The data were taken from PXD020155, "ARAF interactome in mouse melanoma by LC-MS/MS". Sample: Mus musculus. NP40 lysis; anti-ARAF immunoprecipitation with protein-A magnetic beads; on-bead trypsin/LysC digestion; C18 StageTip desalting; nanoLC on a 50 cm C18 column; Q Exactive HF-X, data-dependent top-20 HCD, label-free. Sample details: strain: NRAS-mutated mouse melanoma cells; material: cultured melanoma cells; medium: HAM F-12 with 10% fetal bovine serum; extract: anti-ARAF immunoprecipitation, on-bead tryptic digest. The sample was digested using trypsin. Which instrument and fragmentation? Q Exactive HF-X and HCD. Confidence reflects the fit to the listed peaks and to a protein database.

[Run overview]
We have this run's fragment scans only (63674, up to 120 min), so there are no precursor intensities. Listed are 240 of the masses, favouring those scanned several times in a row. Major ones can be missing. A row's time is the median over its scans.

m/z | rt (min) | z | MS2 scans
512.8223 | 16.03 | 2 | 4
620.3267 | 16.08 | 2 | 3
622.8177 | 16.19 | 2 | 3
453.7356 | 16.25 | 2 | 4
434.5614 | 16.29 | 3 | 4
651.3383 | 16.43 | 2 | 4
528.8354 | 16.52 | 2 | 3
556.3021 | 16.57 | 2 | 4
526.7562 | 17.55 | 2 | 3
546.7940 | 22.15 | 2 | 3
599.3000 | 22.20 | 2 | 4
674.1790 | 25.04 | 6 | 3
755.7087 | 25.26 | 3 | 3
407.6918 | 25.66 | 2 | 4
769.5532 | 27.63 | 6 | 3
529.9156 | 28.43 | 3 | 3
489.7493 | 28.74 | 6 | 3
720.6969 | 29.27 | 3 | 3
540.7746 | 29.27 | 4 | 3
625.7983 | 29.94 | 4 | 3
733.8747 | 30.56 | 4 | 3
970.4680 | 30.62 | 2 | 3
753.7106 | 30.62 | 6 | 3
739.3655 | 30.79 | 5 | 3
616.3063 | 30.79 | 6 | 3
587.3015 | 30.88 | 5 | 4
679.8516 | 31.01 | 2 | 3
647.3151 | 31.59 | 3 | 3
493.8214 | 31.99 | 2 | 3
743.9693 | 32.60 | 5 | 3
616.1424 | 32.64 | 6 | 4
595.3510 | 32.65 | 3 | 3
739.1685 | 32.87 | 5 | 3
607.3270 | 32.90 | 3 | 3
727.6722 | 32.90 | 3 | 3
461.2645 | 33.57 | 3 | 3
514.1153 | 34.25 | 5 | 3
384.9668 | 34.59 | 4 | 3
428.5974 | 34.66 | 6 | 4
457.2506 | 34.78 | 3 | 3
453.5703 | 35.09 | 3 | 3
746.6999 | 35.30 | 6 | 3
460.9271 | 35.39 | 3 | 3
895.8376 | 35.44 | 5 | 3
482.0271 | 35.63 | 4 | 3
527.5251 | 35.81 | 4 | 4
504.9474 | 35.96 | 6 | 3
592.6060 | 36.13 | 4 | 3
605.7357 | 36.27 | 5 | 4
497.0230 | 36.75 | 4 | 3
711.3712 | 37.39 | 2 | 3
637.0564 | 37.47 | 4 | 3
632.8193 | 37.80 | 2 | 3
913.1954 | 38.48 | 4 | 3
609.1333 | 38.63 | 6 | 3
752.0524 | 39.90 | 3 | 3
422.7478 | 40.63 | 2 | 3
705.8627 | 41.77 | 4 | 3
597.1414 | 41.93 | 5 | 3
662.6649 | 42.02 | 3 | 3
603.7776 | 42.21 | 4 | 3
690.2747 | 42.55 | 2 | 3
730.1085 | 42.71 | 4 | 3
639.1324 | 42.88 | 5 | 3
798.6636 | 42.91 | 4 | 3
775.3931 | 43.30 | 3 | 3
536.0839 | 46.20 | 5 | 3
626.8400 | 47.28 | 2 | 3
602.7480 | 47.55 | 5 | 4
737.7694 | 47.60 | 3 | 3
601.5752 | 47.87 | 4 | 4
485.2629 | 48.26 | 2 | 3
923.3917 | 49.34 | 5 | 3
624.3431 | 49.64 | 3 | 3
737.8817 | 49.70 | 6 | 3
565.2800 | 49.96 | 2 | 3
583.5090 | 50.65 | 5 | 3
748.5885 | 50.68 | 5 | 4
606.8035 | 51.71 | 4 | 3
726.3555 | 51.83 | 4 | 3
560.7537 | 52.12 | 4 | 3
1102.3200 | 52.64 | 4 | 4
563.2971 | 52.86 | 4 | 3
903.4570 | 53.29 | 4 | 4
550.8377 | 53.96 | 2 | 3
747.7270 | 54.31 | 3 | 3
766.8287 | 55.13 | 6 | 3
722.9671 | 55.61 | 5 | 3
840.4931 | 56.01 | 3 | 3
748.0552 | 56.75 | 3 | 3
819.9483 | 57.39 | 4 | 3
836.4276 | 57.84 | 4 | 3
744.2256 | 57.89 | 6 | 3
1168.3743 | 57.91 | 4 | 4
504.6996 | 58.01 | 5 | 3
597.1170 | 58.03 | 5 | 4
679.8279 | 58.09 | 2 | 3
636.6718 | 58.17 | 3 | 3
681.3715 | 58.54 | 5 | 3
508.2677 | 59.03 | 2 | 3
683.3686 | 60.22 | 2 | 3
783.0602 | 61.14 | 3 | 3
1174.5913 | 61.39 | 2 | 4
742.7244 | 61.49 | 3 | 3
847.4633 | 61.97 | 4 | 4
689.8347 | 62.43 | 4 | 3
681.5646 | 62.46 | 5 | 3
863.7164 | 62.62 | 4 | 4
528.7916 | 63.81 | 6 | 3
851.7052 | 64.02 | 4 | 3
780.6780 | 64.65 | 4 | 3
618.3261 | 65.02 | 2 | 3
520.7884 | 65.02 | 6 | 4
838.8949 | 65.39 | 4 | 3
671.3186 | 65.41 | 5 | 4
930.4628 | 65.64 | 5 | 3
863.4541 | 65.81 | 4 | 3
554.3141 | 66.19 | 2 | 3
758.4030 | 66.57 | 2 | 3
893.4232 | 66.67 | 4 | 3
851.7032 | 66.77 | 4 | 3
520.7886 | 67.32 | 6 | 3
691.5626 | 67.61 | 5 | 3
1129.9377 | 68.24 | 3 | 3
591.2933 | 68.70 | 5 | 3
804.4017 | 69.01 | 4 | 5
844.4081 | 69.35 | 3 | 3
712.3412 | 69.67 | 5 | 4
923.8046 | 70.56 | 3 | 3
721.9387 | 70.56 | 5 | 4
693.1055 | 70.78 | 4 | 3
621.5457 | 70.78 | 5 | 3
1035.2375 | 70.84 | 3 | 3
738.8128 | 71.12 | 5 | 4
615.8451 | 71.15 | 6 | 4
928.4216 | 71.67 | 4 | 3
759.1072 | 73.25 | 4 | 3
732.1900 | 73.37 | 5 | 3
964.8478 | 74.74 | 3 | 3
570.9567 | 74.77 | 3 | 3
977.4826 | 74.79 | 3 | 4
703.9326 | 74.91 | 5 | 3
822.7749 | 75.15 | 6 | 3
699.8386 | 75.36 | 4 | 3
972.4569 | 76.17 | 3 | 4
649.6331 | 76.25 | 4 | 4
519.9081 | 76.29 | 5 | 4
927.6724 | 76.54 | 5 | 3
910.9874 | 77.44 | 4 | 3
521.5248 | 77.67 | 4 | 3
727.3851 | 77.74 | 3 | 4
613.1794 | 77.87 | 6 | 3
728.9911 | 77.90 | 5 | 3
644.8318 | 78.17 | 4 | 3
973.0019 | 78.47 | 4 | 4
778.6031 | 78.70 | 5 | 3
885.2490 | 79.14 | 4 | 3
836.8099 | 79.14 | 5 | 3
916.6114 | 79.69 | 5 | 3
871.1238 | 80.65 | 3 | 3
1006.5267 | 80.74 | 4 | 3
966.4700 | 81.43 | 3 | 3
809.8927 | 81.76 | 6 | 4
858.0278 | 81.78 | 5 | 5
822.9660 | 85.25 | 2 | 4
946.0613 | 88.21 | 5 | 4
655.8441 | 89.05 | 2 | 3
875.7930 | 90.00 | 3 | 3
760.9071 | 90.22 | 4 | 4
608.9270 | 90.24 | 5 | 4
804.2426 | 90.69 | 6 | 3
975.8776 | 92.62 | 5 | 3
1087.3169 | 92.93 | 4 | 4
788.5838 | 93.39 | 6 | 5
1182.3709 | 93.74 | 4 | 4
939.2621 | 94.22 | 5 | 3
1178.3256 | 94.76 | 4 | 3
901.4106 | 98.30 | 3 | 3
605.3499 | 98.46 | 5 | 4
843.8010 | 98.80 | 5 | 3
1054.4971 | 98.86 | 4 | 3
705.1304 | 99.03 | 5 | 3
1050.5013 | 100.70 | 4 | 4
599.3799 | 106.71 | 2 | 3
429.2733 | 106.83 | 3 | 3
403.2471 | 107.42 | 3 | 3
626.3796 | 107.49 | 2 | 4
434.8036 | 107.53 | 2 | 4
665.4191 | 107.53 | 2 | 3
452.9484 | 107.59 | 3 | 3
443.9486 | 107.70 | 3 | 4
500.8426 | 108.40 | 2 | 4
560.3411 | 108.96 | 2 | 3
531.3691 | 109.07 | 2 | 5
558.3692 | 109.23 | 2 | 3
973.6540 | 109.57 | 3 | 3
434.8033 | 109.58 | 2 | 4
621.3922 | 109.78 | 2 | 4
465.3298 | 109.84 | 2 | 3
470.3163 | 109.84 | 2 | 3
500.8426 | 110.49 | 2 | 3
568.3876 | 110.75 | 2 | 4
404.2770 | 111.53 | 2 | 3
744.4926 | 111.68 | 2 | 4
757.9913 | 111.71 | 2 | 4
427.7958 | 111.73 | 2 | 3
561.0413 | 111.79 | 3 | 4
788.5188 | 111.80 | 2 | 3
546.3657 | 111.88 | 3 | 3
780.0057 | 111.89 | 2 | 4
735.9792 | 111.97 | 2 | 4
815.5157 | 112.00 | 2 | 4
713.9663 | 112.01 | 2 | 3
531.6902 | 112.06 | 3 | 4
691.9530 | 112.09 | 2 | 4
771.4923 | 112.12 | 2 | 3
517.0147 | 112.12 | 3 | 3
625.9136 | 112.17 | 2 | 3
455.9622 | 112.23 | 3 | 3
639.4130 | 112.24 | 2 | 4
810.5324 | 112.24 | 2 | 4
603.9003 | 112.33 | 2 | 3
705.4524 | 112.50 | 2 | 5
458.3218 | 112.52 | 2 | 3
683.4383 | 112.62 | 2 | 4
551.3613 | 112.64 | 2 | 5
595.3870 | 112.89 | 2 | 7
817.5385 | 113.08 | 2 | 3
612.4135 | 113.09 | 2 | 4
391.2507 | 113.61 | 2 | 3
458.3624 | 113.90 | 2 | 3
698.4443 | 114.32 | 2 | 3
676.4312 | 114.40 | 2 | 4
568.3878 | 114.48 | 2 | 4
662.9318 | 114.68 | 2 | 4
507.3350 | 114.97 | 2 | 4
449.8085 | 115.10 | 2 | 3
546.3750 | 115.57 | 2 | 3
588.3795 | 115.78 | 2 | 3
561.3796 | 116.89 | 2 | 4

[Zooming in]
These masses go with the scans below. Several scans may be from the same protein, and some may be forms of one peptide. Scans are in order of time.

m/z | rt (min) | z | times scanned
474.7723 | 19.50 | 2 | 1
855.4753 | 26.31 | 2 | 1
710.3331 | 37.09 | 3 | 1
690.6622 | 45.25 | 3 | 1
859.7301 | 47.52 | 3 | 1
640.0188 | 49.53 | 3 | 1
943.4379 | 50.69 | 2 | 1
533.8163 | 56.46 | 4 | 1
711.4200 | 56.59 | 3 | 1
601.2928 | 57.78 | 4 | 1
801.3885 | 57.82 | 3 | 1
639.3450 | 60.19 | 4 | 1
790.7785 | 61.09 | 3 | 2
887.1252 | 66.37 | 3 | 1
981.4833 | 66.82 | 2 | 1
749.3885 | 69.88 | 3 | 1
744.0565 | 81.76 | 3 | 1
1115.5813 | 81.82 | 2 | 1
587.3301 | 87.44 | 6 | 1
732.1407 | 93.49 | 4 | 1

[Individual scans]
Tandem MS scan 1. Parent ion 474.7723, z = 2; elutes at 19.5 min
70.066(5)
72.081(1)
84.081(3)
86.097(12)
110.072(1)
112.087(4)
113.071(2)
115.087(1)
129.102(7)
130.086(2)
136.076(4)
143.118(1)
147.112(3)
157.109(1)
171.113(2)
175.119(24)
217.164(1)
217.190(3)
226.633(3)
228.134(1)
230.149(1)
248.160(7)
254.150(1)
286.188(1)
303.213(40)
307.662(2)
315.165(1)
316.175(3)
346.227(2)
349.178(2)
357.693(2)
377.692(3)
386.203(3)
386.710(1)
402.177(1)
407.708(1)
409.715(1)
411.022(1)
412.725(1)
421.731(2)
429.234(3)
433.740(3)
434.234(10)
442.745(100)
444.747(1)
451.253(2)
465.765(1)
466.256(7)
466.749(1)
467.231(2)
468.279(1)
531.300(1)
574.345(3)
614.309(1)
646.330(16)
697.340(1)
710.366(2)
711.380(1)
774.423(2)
Ion assignments: y2 = 303.213 | y1 = 175.119 | b5 = 646.330 | L/I immonium = 86.097 | precursor-NH3++ = 466.256 | R-NH3 immonium = 112.087 | K-NH3 immonium = 84.081 | y4 = 574.345 | b6 = 774.423 | b2 = 228.134 | y1-H2O = 157.109 | precursor-H2O++ = 465.765 | y6-NH3++ = 409.715 | b4 = 531.300 | y2-NH3 = 286.188
Top hit: INFRDKR
Probability: 95%
Close rivals: none close
Protein: Serpin H1 (Serpinh1, P19324)

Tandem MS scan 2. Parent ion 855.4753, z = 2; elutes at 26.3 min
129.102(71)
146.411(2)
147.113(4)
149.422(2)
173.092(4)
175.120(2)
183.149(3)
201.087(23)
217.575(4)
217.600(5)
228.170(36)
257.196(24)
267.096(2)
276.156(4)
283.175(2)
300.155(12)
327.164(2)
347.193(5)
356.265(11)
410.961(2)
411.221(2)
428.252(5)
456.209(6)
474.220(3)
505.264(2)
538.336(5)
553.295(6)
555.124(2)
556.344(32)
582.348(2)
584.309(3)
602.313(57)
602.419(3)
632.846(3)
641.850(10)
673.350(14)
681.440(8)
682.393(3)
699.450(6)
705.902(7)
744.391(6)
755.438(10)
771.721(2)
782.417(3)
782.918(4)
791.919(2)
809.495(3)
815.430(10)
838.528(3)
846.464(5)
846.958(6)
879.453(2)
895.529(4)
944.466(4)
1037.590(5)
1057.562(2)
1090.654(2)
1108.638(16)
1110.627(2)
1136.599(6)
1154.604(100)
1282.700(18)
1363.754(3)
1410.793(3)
Ion assignments: y12 = 1154.604 | y1-H2O = 129.102 | y6 = 602.313 | int. VK = 228.170 | b5 = 556.344 | int. KK = 257.196 | b2 = 201.087 | y13 = 1282.700 | b11 = 1108.638 | y7 = 673.350 | b3 = 300.155 | int. VKK = 356.265 | y13++ = 641.850 | y9 = 815.430 | y15++ = 755.438 | y14++ = 705.902 | int. PLEAAA = 553.295 | precursor-NH3++ = 846.958 | y8 = 744.391 | int. PGTAE = 456.209 | y12-H2O = 1136.599 | b10 = 1037.590 | precursor-H2O++ = 846.464 | b4 = 428.252 | y3 = 347.193 | b5-H2O = 538.336 | y2 = 276.156 | y10 = 944.466 | a2 = 173.092 | y1 = 147.113 | b16++ 13C = 782.918 | b8 = 895.529 | y6-H2O = 584.309 | b16++ = 782.417 | b14++ = 682.393 | y14 = 1410.793 | y13-H2O++ = 632.846 | b14 = 1363.754 | b4-NH3 = 411.221 | y11 = 1057.562 | int. APGT = 327.164 | y5 = 505.264
Top hit: AEVKKPLEAAAPGTAEK
Probability: 99%
Close rivals: none close
Protein: Serpin H1 (Serpinh1, P19324)

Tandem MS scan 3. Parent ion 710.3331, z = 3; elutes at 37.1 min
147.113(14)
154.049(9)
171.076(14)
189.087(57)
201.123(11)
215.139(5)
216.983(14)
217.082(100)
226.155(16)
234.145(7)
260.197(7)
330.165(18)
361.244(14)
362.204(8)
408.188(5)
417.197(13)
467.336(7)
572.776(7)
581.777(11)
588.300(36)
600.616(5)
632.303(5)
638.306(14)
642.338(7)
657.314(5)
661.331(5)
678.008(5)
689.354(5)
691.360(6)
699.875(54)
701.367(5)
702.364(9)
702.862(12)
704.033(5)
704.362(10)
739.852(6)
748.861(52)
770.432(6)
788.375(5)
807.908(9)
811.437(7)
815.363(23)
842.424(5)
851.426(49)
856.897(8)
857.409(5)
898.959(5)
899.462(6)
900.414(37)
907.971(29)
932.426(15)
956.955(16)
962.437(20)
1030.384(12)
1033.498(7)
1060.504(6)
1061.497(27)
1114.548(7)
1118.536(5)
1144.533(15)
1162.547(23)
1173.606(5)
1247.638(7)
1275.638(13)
Ion assignments: b2 = 217.082 | a2 = 189.087 | y13-H3PO4++ = 699.875 | y13++ = 748.861 | y16-H3PO4++ = 851.426 | y16++ = 900.414 | y5 = 588.300 | y17-H3PO4++ = 907.971 | b3 = 330.165 | int. PK = 226.155 | y17++ = 956.955 | y17+++ = 638.306 | y1 = 147.113 | b4 = 417.197 | y9 = 1030.384 | int. IS = 201.123 | y15-H3PO4++ = 807.908 | y15++ = 856.897 | y3 = 362.204 | y2 = 234.145 | int. PKLK = 467.336 | y13-H2O++ = 739.852 | y10-H3PO4 = 1060.504 | y16+++ = 600.616 | y6-H3PO4 = 657.314
Top hit: SEISTDPKLKSGMS(ph)PEQSK
Probability: 95%
Close rivals: SEISTDPKLKS(ph)GMSPEQSK (prob. 5%)
Protein: Serine/arginine repetitive matrix protein 2 (Srrm2, Q8BTI8)

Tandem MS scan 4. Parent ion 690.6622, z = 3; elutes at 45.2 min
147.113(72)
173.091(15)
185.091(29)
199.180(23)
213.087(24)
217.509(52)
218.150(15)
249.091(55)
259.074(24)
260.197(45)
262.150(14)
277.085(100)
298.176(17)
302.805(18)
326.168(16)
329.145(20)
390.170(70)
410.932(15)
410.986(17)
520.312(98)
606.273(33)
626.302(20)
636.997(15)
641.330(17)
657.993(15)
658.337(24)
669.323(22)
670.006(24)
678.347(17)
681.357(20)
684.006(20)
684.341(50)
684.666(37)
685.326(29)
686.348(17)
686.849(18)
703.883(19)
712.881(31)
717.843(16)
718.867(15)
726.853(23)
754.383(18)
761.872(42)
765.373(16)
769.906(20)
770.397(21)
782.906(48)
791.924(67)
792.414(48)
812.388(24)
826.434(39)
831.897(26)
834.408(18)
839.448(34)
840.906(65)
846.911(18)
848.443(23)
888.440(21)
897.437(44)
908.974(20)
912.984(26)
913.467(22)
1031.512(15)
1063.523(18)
Ion assignments: b2 = 277.085 | y4 = 520.312 | y1 = 147.113 | b3 = 390.170 | y15-H3PO4++ = 791.924 | y15++ = 840.906 | a2 = 249.091 | y2 = 260.197 | y13++ = 761.872 | precursor-H2O+++ = 684.666 | y13-H3PO4++ = 712.881 | y17-H3PO4++ = 912.984 | y15-H2O++ = 831.897 | y14++ = 812.388 | b2-CH4SO = 213.087 | b2-H2O = 259.074 | b14-H3PO4++ = 726.853 | y16-H2O++ = 888.440 | b3-CH4SO = 326.168
Top hit: M(ox)ELGTPLRHSGSTS(ph)PYLK
Probability: 45%
Close rivals: M(ox)ELGTPLRHS(ph)GSTSPYLK (prob. 20%); M(ox)ELGTPLRHSGS(ph)TSPYLK (prob. 15%); anything else (prob. 20%)
Protein: Serine/arginine repetitive matrix protein 2 (Srrm2, Q8BTI8)

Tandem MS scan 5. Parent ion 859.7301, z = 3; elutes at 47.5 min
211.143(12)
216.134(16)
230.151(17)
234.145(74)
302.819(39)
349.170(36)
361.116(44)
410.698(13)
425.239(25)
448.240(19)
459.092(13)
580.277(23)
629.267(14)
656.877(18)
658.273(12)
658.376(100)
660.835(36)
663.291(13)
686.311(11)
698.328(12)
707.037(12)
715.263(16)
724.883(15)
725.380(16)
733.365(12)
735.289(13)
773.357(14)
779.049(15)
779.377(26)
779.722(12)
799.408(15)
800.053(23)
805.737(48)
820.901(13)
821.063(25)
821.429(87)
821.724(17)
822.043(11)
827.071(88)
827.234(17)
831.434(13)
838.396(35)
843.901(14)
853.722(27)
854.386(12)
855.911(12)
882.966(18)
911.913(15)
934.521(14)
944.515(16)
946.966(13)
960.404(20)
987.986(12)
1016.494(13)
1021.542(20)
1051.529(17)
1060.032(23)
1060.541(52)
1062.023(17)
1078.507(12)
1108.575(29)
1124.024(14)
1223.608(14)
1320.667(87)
Ion assignments: y6 = 658.376 | precursor-H3PO4+++ = 827.071 | y7 = 821.429 | y12 = 1320.667 | y2 = 234.145 | y19++ 13C = 1060.541 | b4-H3PO4 = 361.116 | y3 = 349.170 | y12++ = 660.835 | precursor-CH4SO+++ = 838.396 | y10 = 1108.575 | precursor-H2O+++ = 853.722 | int. PLVD = 425.239 | y19++ = 1060.032 | b11-H3PO4++ = 580.277 | b17++ = 960.404 | y9 = 1021.542 | y4 = 448.240 | y16++ = 882.966 | int. KT = 230.151 | y19-NH3++ = 1051.529 | y2-H2O = 216.134 | b7-H3PO4 = 715.263 | y13++ 13C = 725.380 | y13++ = 724.883 | y8 = 934.521 | b11++ = 629.267 | b15-H3PO4++ = 773.357 | y11 = 1223.608 | b19-H3PO4++ = 1016.494 | int. PDSSIY = 663.291 | b13++ = 735.289 | b4 = 459.092 | int. PL = 211.143 | b13-H3PO4++ = 686.311
Top hit: SGM(ox)S(ph)PEQSKTKPDSSIYPLVDSK
Probability: 65%
Close rivals: S(ph)GM(ox)SPEQSKTKPDSSIYPLVDSK (prob. 35%)
Protein: Serine/arginine repetitive matrix protein 2 (Srrm2, Q8BTI8)

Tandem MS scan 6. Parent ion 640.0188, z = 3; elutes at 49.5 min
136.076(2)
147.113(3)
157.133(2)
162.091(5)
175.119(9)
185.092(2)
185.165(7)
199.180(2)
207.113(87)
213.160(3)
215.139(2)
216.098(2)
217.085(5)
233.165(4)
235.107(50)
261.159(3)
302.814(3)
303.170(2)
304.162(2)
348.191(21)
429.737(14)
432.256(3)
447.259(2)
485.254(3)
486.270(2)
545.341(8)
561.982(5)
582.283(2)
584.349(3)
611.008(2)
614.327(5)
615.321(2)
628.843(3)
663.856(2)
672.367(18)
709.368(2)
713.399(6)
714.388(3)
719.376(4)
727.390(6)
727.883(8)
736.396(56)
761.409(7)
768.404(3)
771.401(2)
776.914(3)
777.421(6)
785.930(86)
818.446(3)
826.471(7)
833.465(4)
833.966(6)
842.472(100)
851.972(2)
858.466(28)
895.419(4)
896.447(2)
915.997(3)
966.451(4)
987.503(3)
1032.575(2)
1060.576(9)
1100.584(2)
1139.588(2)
Ion assignments: y14++ = 842.472 | a2 = 207.113 | y13++ = 785.930 | y12++ = 736.396 | b2 = 235.107 | y7 = 858.466 | b3 = 348.191 | y11++ = 672.367 | y7++ = 429.737 | y1 = 175.119 | b9 = 1060.576 | y12-NH3++ = 727.883 | y4 = 545.341 | int. LV-CO = 185.165 | y6 = 761.409 | y14-NH3++ = 833.966 | y13-NH3++ = 777.421 | y12-H2O++ = 727.390 | y14+++ = 561.982 | b11-NH3++ = 614.327 | y14-H2O++ = 833.465 | int. FL-CO = 233.165 | y15++ = 915.997 | y3 = 432.256 | y8 = 987.503 | int. FL = 261.159 | int. LV = 213.160 | b7 = 818.446 | y8-H2O++ = 485.254 | y2 = 304.162 | y15+++ = 611.008 | b4 = 447.259 | int. QS = 216.098 | int. PS = 185.092 | y9 = 1100.584 | a9 = 1032.575 | y11-NH3++ = 663.856
Top hit: SFLVQSRLEPSELKER
Probability: 99%
Close rivals: none close
Protein: Serine/arginine repetitive matrix protein 2 (Srrm2, Q8BTI8)

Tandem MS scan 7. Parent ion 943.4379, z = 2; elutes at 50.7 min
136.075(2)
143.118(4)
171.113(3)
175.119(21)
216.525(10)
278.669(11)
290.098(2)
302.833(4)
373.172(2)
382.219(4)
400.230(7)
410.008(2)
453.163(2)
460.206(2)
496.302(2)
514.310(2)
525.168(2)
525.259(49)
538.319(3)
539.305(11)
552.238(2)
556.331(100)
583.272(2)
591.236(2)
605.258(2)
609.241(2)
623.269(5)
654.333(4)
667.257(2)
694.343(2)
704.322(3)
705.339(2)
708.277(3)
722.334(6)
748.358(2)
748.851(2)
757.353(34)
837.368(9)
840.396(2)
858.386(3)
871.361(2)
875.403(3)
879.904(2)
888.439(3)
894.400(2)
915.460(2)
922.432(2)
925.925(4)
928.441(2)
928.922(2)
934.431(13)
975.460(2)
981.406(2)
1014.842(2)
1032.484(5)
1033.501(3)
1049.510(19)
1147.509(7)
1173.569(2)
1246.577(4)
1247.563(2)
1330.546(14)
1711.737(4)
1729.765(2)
Ion assignments: y4 = 556.331 | y9++ = 525.259 | y13++ = 757.353 | y1 = 175.119 | y9 = 1049.510 | b13 = 1330.546 | precursor-H2O++ = 934.431 | y4-NH3 = 539.305 | b8 = 837.368 | y10-NH3 = 1147.509 | b7 = 722.334 | y9-NH3 = 1032.484 | b6 = 623.269 | a2 = 143.118 | y11-NH3 = 1246.577 | y5-NH3 = 654.333 | int. PQR = 382.219 | b16 = 1711.737 | y4-H2O = 538.319 | y7-NH3 = 888.439 | b2 = 171.113 | y15++ = 858.386 | b7-H2O = 704.322 | b4 = 373.172 | b5 = 460.206 | y13-H2O++ = 748.358 | y8-NH3 = 975.460 | b10 = 981.406 | y13-NH3++ = 748.851 | a7 = 694.343 | b6-H2O = 605.258 | Y immonium = 136.075 | int. SDSY = 453.163 | int. SDS = 290.098
Top hit: GISDSYVDGSSFDPQRR
Probability: 99%
Close rivals: none close
Protein: Serine/arginine repetitive matrix protein 2 (Srrm2, Q8BTI8)

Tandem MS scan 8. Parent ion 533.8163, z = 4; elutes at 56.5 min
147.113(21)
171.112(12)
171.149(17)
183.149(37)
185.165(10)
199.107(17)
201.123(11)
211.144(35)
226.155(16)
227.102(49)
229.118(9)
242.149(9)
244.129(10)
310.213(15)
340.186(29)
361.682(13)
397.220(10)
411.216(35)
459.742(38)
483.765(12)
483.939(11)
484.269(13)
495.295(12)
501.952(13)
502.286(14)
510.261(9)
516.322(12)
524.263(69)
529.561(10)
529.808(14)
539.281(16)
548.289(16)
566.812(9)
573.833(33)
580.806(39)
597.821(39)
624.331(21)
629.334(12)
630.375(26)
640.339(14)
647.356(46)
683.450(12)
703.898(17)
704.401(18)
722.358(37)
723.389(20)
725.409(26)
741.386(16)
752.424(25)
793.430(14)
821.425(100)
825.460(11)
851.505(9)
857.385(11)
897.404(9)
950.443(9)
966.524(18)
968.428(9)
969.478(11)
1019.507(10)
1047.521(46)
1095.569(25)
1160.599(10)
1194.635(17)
Ion assignments: y13++ = 725.409 | y1 = 147.113 | y6 = 741.386 | y5 = 640.339 | precursor-NH3++++ 13C = 529.808 | y13+++ 13C = 484.269 | b7 = 683.450 | y15++ = 825.460 | y13+++ = 483.939 | precursor-NH3++++ = 529.561
Top hit: KAVAISLPKGVVEVTHDLQK
Probability: 90%
Close rivals: none close
Protein: Serpin H1 (Serpinh1, P19324)

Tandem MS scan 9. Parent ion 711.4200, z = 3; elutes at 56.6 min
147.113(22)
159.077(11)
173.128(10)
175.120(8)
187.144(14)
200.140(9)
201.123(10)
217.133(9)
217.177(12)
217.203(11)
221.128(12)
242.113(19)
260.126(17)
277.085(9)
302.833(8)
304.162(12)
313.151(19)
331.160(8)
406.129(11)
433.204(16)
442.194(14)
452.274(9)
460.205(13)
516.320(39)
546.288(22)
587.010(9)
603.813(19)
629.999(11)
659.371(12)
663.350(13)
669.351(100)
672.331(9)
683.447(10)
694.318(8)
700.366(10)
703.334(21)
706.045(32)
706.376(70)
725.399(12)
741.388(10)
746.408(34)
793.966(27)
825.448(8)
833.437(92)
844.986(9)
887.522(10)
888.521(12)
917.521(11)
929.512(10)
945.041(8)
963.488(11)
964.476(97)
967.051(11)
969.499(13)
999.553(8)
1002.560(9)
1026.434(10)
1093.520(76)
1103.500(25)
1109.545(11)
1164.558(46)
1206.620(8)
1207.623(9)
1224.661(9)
The same neutral mass as scan 8, in a different charge state and at about the same time. Shared peaks include scan 8's b7, y1, y6 and y13++.
Ion assignments: y1 = 147.113 | y8 = 969.499 | y13++ = 725.399 | y18++ = 967.051 | y17++ = 917.521 | b7 = 683.447 | y6 = 741.388 | y19++ = 1002.560 | y11-NH3 = 1207.623 | y11 = 1224.661 | b2 = 200.140
Top hit: KAVAISLPKGVVEVTHDLQK
Probability: 90%
Close rivals: none close
Protein: Serpin H1 (Serpinh1, P19324)
Further peaks fit a co-eluting peptide: TGTAEMSSILEER/2 at m/z 712.34, with b2 = 159.077 | y1 = 175.120 | b3 = 260.126 | y2 = 304.162 | b4 = 331.160 | y3 = 433.204 | b5 = 460.205 | y4 = 546.288 | y5 = 659.371 | y6 = 746.408 | y7 = 833.437 | y8 = 964.476 | y9 = 1093.520 | y10 = 1164.558

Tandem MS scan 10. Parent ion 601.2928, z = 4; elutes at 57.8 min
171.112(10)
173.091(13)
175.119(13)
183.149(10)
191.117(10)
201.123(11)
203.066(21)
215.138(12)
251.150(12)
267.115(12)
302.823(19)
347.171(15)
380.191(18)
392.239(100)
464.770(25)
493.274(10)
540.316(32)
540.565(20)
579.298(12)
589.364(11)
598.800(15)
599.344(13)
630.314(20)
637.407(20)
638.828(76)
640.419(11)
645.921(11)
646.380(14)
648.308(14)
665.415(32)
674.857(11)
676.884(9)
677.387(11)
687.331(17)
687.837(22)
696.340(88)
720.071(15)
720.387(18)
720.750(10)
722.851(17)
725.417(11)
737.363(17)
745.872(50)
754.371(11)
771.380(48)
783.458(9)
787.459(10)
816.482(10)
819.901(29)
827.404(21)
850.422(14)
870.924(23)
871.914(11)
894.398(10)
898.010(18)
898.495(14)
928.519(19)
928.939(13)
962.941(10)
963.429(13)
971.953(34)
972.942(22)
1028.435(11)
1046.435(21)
Ion assignments: y6++ = 392.239 | y12++ = 696.340 | y11++ = 638.828 | y13++ = 745.872 | y17++ = 971.953 | y15++ = 870.924 | y12-H2O++ 13C = 687.837 | int. SD = 203.066 | y14++ = 827.404 | y11-NH3++ = 630.314 | y13-NH3++ = 737.363 | y12-H2O++ = 687.331 | b4 = 347.171 | y17+++ = 648.308 | y7 = 898.495 | y1 = 175.119 | y17-NH3++ = 963.429 | int. IS = 201.123 | y17-H2O++ = 962.941 | b9-H2O = 894.398 | int. GI = 171.112
Top hit: AAFGISDSYVDGSSFDPQRRAR
Probability: 90%
Close rivals: none close
Protein: Serine/arginine repetitive matrix protein 2 (Srrm2, Q8BTI8)

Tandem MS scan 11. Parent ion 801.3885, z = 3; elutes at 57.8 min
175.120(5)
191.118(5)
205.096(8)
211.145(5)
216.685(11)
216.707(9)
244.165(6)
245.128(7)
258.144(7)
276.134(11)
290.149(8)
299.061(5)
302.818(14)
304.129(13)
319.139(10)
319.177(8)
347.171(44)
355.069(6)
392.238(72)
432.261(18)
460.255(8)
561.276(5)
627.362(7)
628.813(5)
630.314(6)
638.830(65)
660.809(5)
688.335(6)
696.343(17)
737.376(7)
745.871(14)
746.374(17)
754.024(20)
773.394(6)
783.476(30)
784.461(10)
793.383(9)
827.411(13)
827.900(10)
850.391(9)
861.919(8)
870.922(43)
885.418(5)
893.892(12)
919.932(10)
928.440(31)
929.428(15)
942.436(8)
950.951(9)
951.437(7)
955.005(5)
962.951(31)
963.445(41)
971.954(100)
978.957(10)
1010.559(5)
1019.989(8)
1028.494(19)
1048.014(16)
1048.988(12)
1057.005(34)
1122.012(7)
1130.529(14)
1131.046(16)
Same neutral mass as scan 10, at another charge and at about the same time. Recurring here: scan 10's y1, y6++, y11++, y12++, y13++, y14++, y15++ and y17++.
Ion assignments: y17++ = 971.954 | y6++ = 392.238 | y11++ = 638.830 | b4 = 347.171 | y15++ = 870.922 | y17-NH3++ = 963.445 | y19++ = 1057.005 | y16++ = 928.440 | y17-H2O++ = 962.951 | y6 = 783.476 | y20+++ = 754.024 | y18++ = 1028.494 | a5 = 432.261 | y12++ = 696.343 | y13++ 13C = 746.374 | y19-H2O++ = 1048.014 | y13++ = 745.871 | y20++ = 1130.529 | y14++ = 827.411 | int. AFG = 276.134 | y16-NH3++ = 919.932 | y15-H2O++ = 861.919 | int. FG = 205.096 | a4 = 319.177 | y18-NH3++ = 1019.989 | b5 = 460.255 | b3 = 290.149 | y20-NH3++ = 1122.012 | int. GIS = 258.144 | y11-NH3++ = 630.314 | y1 = 175.120
Top hit: AAFGISDSYVDGSSFDPQRRAR
Probability: 99%
Close rivals: none close
Protein: Serine/arginine repetitive matrix protein 2 (Srrm2, Q8BTI8)

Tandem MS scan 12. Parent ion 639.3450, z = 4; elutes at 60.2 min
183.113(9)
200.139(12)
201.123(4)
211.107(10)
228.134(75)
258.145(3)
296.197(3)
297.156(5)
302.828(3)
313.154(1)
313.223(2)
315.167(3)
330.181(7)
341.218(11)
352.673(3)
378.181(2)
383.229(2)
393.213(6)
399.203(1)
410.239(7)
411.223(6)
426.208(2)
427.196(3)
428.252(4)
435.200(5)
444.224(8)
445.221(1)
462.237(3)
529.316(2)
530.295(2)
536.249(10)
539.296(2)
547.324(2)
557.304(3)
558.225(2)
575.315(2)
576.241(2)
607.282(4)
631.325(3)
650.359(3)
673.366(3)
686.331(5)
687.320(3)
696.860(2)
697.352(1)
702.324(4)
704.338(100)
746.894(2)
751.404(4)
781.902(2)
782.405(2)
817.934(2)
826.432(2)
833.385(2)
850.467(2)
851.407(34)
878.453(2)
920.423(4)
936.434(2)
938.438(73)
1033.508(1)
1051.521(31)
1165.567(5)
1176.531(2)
Ion assignments: y6 = 751.404 | y5 = 650.359 | b9-H2O++ = 530.295 | y7 = 850.467 | b9++ = 539.296 | b7 = 878.453 | b14++ 13C = 782.405 | b14++ = 781.902 | b12++ = 696.860
Top hit: FIRNFAEKAPSMVAAAVTYSKPR
Probability: 90%
Close rivals: none close
Protein: ATP synthase F(0) complex subunit g, mitochondrial (Atp5mg, Q9CPQ8)
Further peaks fit a co-eluting peptide: LNISFPATGCQK/2 at m/z 639.83, with b2 = 228.134 | b3 = 341.218 | y3 = 378.181 | y4 = 435.200 | y5 = 536.249 | b5 = 575.315 | y6 = 607.282 | y7 = 704.338 | y8 = 851.407 | y9 = 938.438 | y10 = 1051.521 | y11 = 1165.567

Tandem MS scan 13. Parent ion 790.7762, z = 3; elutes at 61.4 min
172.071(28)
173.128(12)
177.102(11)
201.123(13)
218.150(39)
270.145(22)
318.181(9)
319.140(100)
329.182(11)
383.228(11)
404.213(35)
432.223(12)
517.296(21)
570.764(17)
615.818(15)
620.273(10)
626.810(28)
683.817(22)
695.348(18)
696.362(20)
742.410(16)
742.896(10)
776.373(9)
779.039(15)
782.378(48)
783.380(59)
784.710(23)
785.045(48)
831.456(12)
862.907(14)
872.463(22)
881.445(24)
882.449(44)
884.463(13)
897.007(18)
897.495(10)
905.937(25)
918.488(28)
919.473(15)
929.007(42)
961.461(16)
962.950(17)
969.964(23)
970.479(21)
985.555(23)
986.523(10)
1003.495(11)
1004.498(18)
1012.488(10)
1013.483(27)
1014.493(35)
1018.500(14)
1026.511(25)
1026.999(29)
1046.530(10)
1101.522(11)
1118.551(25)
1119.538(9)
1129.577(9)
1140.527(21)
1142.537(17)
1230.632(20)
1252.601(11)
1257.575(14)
Ion assignments: y15++ = 929.007 | y16++ = 985.555 | y14++ = 872.463 | b3-H2O = 270.145 | y15-CH4SO++ = 897.007 | y12++ = 742.410 | b2 = 201.123 | a2 = 173.128 | b4-H2O = 383.228 | y5-NH3++ = 329.182
Top hit: LSSLIILM(ox)PHHVEPLERLEK
Probability: 90%
Close rivals: none close
Protein: Serpin H1 (Serpinh1, P19324)

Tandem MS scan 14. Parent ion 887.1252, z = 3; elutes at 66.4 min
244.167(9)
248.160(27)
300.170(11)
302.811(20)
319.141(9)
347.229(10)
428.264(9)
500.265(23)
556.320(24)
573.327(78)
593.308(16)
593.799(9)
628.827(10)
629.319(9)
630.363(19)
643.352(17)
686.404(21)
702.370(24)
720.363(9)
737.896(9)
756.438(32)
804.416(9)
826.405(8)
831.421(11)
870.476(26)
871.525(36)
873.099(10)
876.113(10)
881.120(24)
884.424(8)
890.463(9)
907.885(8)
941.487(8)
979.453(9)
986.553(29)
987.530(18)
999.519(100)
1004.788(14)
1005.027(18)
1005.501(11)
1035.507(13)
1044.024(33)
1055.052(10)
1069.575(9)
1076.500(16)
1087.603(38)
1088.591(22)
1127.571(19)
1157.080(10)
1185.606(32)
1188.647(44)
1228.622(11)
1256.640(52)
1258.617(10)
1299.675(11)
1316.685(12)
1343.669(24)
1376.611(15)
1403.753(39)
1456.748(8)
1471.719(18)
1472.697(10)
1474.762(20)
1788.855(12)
Ion assignments: b9 = 999.519 | y5 = 573.327 | b11 = 1256.640 | y11 = 1188.647 | y13 = 1403.753 | y10 = 1087.603 | y8 = 871.525 | b19++ = 1044.024 | b10 = 1185.606 | b7 = 756.438 | y9 = 986.553 | y2 = 248.160 | b8 = 870.476 | precursor-H2O+++ = 881.120 | b5 = 556.320 | b12 = 1343.669 | y13++ = 702.370 | b9++ = 500.265 | y6 = 686.404 | y14 = 1474.762 | b13 = 1471.719 | b6 = 643.352 | b10++ = 593.308 | b19-NH3++ = 1035.507 | b16 = 1788.855 | y12 = 1316.685 | y12-NH3 = 1299.675 | b21++ = 1157.080 | b11++ = 628.827 | y3 = 347.229 | b4 = 428.264 | y10-H2O = 1069.575 | y14++ = 737.896 | y14-H2O = 1456.748
Top hit: RSALQSINEWASQTTDGKLPEVTK
Probability: 99%
Close rivals: none close
Protein: Serpin H1 (Serpinh1, P19324)

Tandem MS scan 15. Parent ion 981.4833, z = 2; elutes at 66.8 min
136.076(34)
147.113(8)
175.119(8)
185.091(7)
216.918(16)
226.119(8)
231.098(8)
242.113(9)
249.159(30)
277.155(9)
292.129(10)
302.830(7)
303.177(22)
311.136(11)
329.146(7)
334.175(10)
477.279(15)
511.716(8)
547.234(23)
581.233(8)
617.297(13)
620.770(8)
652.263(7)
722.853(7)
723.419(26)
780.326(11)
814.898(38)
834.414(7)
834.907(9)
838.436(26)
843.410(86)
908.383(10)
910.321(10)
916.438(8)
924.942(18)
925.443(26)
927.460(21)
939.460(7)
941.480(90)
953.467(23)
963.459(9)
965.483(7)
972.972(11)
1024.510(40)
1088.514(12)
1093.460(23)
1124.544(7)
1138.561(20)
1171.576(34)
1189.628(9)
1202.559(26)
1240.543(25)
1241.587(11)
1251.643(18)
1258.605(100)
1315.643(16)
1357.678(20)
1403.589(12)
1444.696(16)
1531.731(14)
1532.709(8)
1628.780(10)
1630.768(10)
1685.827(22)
Ion assignments: y11 = 1258.605 | y16++ = 843.410 | y9 = 1024.510 | y15++ = 814.898 | Y immonium = 136.076 | y10 = 1171.576 | a2 = 249.159 | y7 = 838.436 | y6 = 723.419 | y17++ 13C = 925.443 | y8 = 953.467 | y16 = 1685.827 | y12 = 1357.678 | y17++ = 924.942 | y13 = 1444.696 | y4 = 477.279 | y14 = 1531.731 | precursor-NH3++ = 972.972 | y11-NH3 = 1241.587 | y15 = 1628.780 | b3 = 334.175 | int. GPS = 242.113 | y16-NH3++ = 834.907 | b2 = 277.155 | y1 = 147.113 | y17-NH3++ = 916.438 | y16-H2O++ = 834.414 | b11 = 1124.544 | int. GPSS = 329.146 | int. PS = 185.091 | y13++ = 722.853
Top hit: LYGPSSVSFADDFVRSSK
Probability: 99%
Close rivals: none close
Protein: Serpin H1 (Serpinh1, P19324)

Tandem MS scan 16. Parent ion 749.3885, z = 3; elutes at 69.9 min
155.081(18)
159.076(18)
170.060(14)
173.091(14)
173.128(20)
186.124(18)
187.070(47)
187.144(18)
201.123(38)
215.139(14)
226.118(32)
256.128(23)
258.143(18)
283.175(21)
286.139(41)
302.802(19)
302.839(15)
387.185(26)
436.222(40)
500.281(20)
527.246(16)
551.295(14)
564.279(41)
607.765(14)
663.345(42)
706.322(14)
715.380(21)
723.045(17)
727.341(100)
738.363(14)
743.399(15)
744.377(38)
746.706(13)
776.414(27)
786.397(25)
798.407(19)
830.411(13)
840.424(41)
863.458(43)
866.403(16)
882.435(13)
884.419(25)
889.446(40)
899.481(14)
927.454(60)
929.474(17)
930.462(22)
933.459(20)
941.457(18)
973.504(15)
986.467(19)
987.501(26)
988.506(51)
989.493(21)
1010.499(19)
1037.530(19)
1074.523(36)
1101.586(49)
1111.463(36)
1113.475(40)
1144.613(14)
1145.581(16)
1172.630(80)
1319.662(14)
Ion assignments: y6 = 727.341 | b12 = 1172.630 | y8 = 927.454 | b10 = 988.506 | b11 = 1101.586 | y8-CH4SO = 863.458 | y6-CH4SO = 663.345 | y7 = 840.424 | y5 = 564.279 | y4 = 436.222 | y2-NH3 = 201.123 | y9 = 1074.523 | b3-H2O = 256.128 | y17++ = 930.462 | y5-CH4SO = 500.281 | y19++ = 1037.530 | b2-H2O = 155.081 | b7 = 743.399 | b2 = 173.091 | b11++ = 551.295
Top hit: ATTLAERSTGLAFSLYQAM(ox)AK
Probability: 99%
Close rivals: none close
Protein: Serpin H1 (Serpinh1, P19324)

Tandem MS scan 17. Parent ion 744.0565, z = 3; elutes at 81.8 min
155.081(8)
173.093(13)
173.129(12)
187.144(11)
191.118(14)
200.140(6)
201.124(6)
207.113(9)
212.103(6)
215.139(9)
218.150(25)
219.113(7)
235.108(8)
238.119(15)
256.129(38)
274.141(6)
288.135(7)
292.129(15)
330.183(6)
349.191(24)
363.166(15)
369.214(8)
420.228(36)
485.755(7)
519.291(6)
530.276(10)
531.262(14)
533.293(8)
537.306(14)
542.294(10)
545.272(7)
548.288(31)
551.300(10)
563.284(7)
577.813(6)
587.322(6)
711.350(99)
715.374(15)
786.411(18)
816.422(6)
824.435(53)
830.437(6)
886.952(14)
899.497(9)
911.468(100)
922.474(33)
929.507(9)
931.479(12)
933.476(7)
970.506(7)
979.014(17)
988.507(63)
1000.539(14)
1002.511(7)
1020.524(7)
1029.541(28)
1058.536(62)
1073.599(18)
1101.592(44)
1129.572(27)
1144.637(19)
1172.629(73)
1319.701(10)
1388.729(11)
Against scan 16, this peptide measures about 16.00 Da lighter. Recurring here: scan 16's b2, b10, b11, b11++ and b12. Shifted by that mass: that scan's y4 to 420.228, y5 to 548.288, y6 to 711.350, y7 to 824.435, y8 to 911.468.
Ion assignments: y8 = 911.468 | y6 = 711.350 | b12 = 1172.629 | b10 = 988.507 | y9 = 1058.536 | y7 = 824.435 | b11 = 1101.592 | b3-H2O = 256.129 | y4 = 420.228 | y17++ = 922.474 | y5 = 548.288 | y19++ = 1029.541 | y10 = 1129.572 | y2 = 218.150 | y3 = 349.191 | a12 = 1144.637 | a11 = 1073.599 | y18++ = 979.014 | int. YQA = 363.166 | int. YQ = 292.129 | y5-NH3 = 531.262 | y16++ = 886.952 | int. AF-CO = 191.118 | b2 = 173.093 | b9 = 931.479 | int. TL-CO = 187.144 | b14-H2O = 1388.729 | b13 = 1319.701 | b11++ = 551.300 | b11-H2O++ = 542.294 | int. TL = 215.139 | int. FS-CO = 207.113 | b2-H2O = 155.081 | int. FS = 235.108 | b4-H2O = 369.214 | b10-H2O = 970.506 | b10-H2O++ = 485.755 | int. AF = 219.113 | b12-H2O++ = 577.813 | y2-H2O = 200.140 | b3 = 274.141 | y2-NH3 = 201.124 | b8 = 830.437
Top hit: ATTLAERSTGLAFSLYQAMAK
Probability: 99%
Close rivals: none close
Protein: Serpin H1 (Serpinh1, P19324)

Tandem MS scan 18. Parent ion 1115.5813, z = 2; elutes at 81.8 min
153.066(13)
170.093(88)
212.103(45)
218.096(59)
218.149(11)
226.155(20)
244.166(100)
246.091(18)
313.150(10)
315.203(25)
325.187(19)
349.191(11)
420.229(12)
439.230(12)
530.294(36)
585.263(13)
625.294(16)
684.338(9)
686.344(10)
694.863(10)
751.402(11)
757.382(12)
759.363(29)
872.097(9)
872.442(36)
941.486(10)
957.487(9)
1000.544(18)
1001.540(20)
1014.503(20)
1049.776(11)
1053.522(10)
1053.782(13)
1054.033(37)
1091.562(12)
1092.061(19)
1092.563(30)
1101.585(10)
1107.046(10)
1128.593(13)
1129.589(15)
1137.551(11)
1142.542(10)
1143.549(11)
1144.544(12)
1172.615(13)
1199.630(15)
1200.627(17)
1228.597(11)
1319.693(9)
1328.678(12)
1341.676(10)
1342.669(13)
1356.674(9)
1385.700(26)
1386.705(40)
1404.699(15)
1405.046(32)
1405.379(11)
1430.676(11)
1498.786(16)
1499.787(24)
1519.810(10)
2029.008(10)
Same neutral mass as scan 17, in a different charge state and at about the same time. Recurring here: that scan's b11, b12, b13, y2, y3 and y4.
Ion assignments: b12 = 1172.615 | y4 = 420.229 | b15-H2O++ = 751.402 | y3 = 349.191 | y2 = 218.149 | b15 = 1519.810 | b14-H2O++ = 694.863 | b18++ = 941.486 | b11 = 1101.585 | b13 = 1319.693
Top hit: ATTLAERSTGLAFSLYQAMAK
Probability: 90%
Close rivals: none close
Protein: Serpin H1 (Serpinh1, P19324)

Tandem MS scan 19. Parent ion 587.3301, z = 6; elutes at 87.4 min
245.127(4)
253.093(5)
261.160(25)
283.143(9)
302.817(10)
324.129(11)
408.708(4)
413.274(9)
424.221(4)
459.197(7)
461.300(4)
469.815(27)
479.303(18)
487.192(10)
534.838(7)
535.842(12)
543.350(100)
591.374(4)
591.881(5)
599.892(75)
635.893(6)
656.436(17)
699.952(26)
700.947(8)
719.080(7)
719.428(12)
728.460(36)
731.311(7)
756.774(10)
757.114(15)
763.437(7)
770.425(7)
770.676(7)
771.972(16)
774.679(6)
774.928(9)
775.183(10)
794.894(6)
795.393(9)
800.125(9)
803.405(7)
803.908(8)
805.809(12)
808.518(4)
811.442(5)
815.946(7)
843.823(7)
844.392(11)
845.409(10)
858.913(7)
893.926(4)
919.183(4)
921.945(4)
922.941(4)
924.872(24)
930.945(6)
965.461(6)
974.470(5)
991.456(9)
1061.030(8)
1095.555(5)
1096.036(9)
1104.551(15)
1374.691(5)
Ion assignments: y9++ = 543.350 | y10++ = 599.892 | y13++ = 728.460 | y8++ = 469.815 | y12++ = 699.952 | b2 = 261.160 | y24+++ = 924.872 | y11++ = 656.436 | y14++ = 771.972 | y20+++ 13C = 757.114 | b9 = 1104.551 | y21+++ = 805.809 | int. ADH = 324.129 | b7 = 844.392 | int. YADH = 487.192 | y20+++ = 756.774 | b8 = 991.456 | y7++ = 413.274 | b19-NH3++ = 1096.036 | b18++ = 1061.030 | y9-NH3++ = 534.838 | y19+++ = 719.080 | b19-H2O++ = 1095.555 | int. DH = 253.093 | y10-NH3++ 13C = 591.881 | y7-NH3 = 808.518 | y10-NH3++ = 591.374 | y8-NH3++ = 461.300 | int. PF = 245.127 | b3 = 424.221
Top hit: LFYADHPFIFLVRDNQSGSLLFIGRLVRPK
Probability: 99%
Close rivals: none close
Protein: Serpin H1 (Serpinh1, P19324)

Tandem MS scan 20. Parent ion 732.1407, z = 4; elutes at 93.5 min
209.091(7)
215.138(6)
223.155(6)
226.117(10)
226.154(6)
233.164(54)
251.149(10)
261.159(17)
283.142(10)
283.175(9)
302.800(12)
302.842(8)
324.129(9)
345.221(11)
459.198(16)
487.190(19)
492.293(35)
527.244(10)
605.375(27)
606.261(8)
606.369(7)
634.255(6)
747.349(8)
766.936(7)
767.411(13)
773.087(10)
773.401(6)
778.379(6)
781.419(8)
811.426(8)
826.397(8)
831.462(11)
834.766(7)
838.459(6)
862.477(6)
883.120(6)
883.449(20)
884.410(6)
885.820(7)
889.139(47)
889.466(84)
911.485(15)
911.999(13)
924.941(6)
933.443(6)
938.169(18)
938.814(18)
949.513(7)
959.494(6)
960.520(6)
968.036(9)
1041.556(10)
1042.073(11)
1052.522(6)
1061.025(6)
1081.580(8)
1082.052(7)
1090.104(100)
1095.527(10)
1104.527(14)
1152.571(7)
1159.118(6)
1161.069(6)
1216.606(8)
Ion assignments: y19++ = 1090.104 | y23+++ 13C = 889.466 | a2 = 233.164 | y23+++ = 889.139 | y4 = 492.293 | y5 = 605.375 | int. YADH = 487.190 | y24+++ = 938.169 | b2 = 261.159 | y16++ = 911.485 | b19++ = 1104.527 | y3 = 345.221 | b19-H2O++ = 1095.527 | y18++ = 1041.556 | int. ADH = 324.129 | y17++ = 968.036 | b6 = 747.349 | y19-NH3++ = 1081.580 | y14++ = 781.419 | b7-H2O = 826.397 | y22+++ = 834.766 | b20-NH3++ = 1152.571 | b18++ = 1061.025 | b18-NH3++ = 1052.522 | b20++ = 1161.069
Top hit: LFYADHPFIFLVRDNQSGSLLFIGR
Probability: 99%
Close rivals: none close
Protein: Serpin H1 (Serpinh1, P19324)

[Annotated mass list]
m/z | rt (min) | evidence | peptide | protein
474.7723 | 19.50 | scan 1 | INFRDKR | Serpinh1
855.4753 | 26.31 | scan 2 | AEVKKPLEAAAPGTAEK | Serpinh1
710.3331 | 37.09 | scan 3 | SEISTDPKLKSGMS(ph)PEQSK (site uncertain) | Srrm2
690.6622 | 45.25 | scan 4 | M(ox)ELGTPLRHSGSTS(ph)PYLK (site uncertain) | Srrm2
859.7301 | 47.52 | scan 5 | SGM(ox)S(ph)PEQSKTKPDSSIYPLVDSK (site uncertain) | Srrm2
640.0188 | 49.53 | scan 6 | SFLVQSRLEPSELKER | Srrm2
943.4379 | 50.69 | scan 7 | GISDSYVDGSSFDPQRR | Srrm2
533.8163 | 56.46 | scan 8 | KAVAISLPKGVVEVTHDLQK | Serpinh1
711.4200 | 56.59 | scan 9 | KAVAISLPKGVVEVTHDLQK | Serpinh1
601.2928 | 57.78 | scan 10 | AAFGISDSYVDGSSFDPQRRAR | Srrm2
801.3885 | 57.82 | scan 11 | AAFGISDSYVDGSSFDPQRRAR | Srrm2
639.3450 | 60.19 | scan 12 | FIRNFAEKAPSMVAAAVTYSKPR | Atp5mg
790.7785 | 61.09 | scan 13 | LSSLIILM(ox)PHHVEPLERLEK | Serpinh1
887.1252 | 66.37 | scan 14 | RSALQSINEWASQTTDGKLPEVTK | Serpinh1
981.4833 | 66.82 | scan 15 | LYGPSSVSFADDFVRSSK | Serpinh1
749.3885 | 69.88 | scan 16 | ATTLAERSTGLAFSLYQAM(ox)AK | Serpinh1
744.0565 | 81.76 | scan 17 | ATTLAERSTGLAFSLYQAMAK | Serpinh1
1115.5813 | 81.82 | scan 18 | ATTLAERSTGLAFSLYQAMAK | Serpinh1
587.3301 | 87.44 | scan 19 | LFYADHPFIFLVRDNQSGSLLFIGRLVRPK | Serpinh1
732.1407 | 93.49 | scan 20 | LFYADHPFIFLVRDNQSGSLLFIGR | Serpinh1

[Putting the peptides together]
- Scans 1, 2, 8, 9, 13, 14, 15, 16, 17, 18, 19 and 20: 9 peptides of Serpin H1 (Serpinh1, P19324). These scans cover residues 18-34, 39-59, 133-150, 160-189, 263-282, 299-318 and 380-409 of its 417 residues.
- Scans 3, 4, 5, 6, 7, 10 and 11: 6 peptides of Serine/arginine repetitive matrix protein 2 (Srrm2, Q8BTI8). These scans cover residues 137-158, 951-968 and 1084-1132 of its 2703 residues.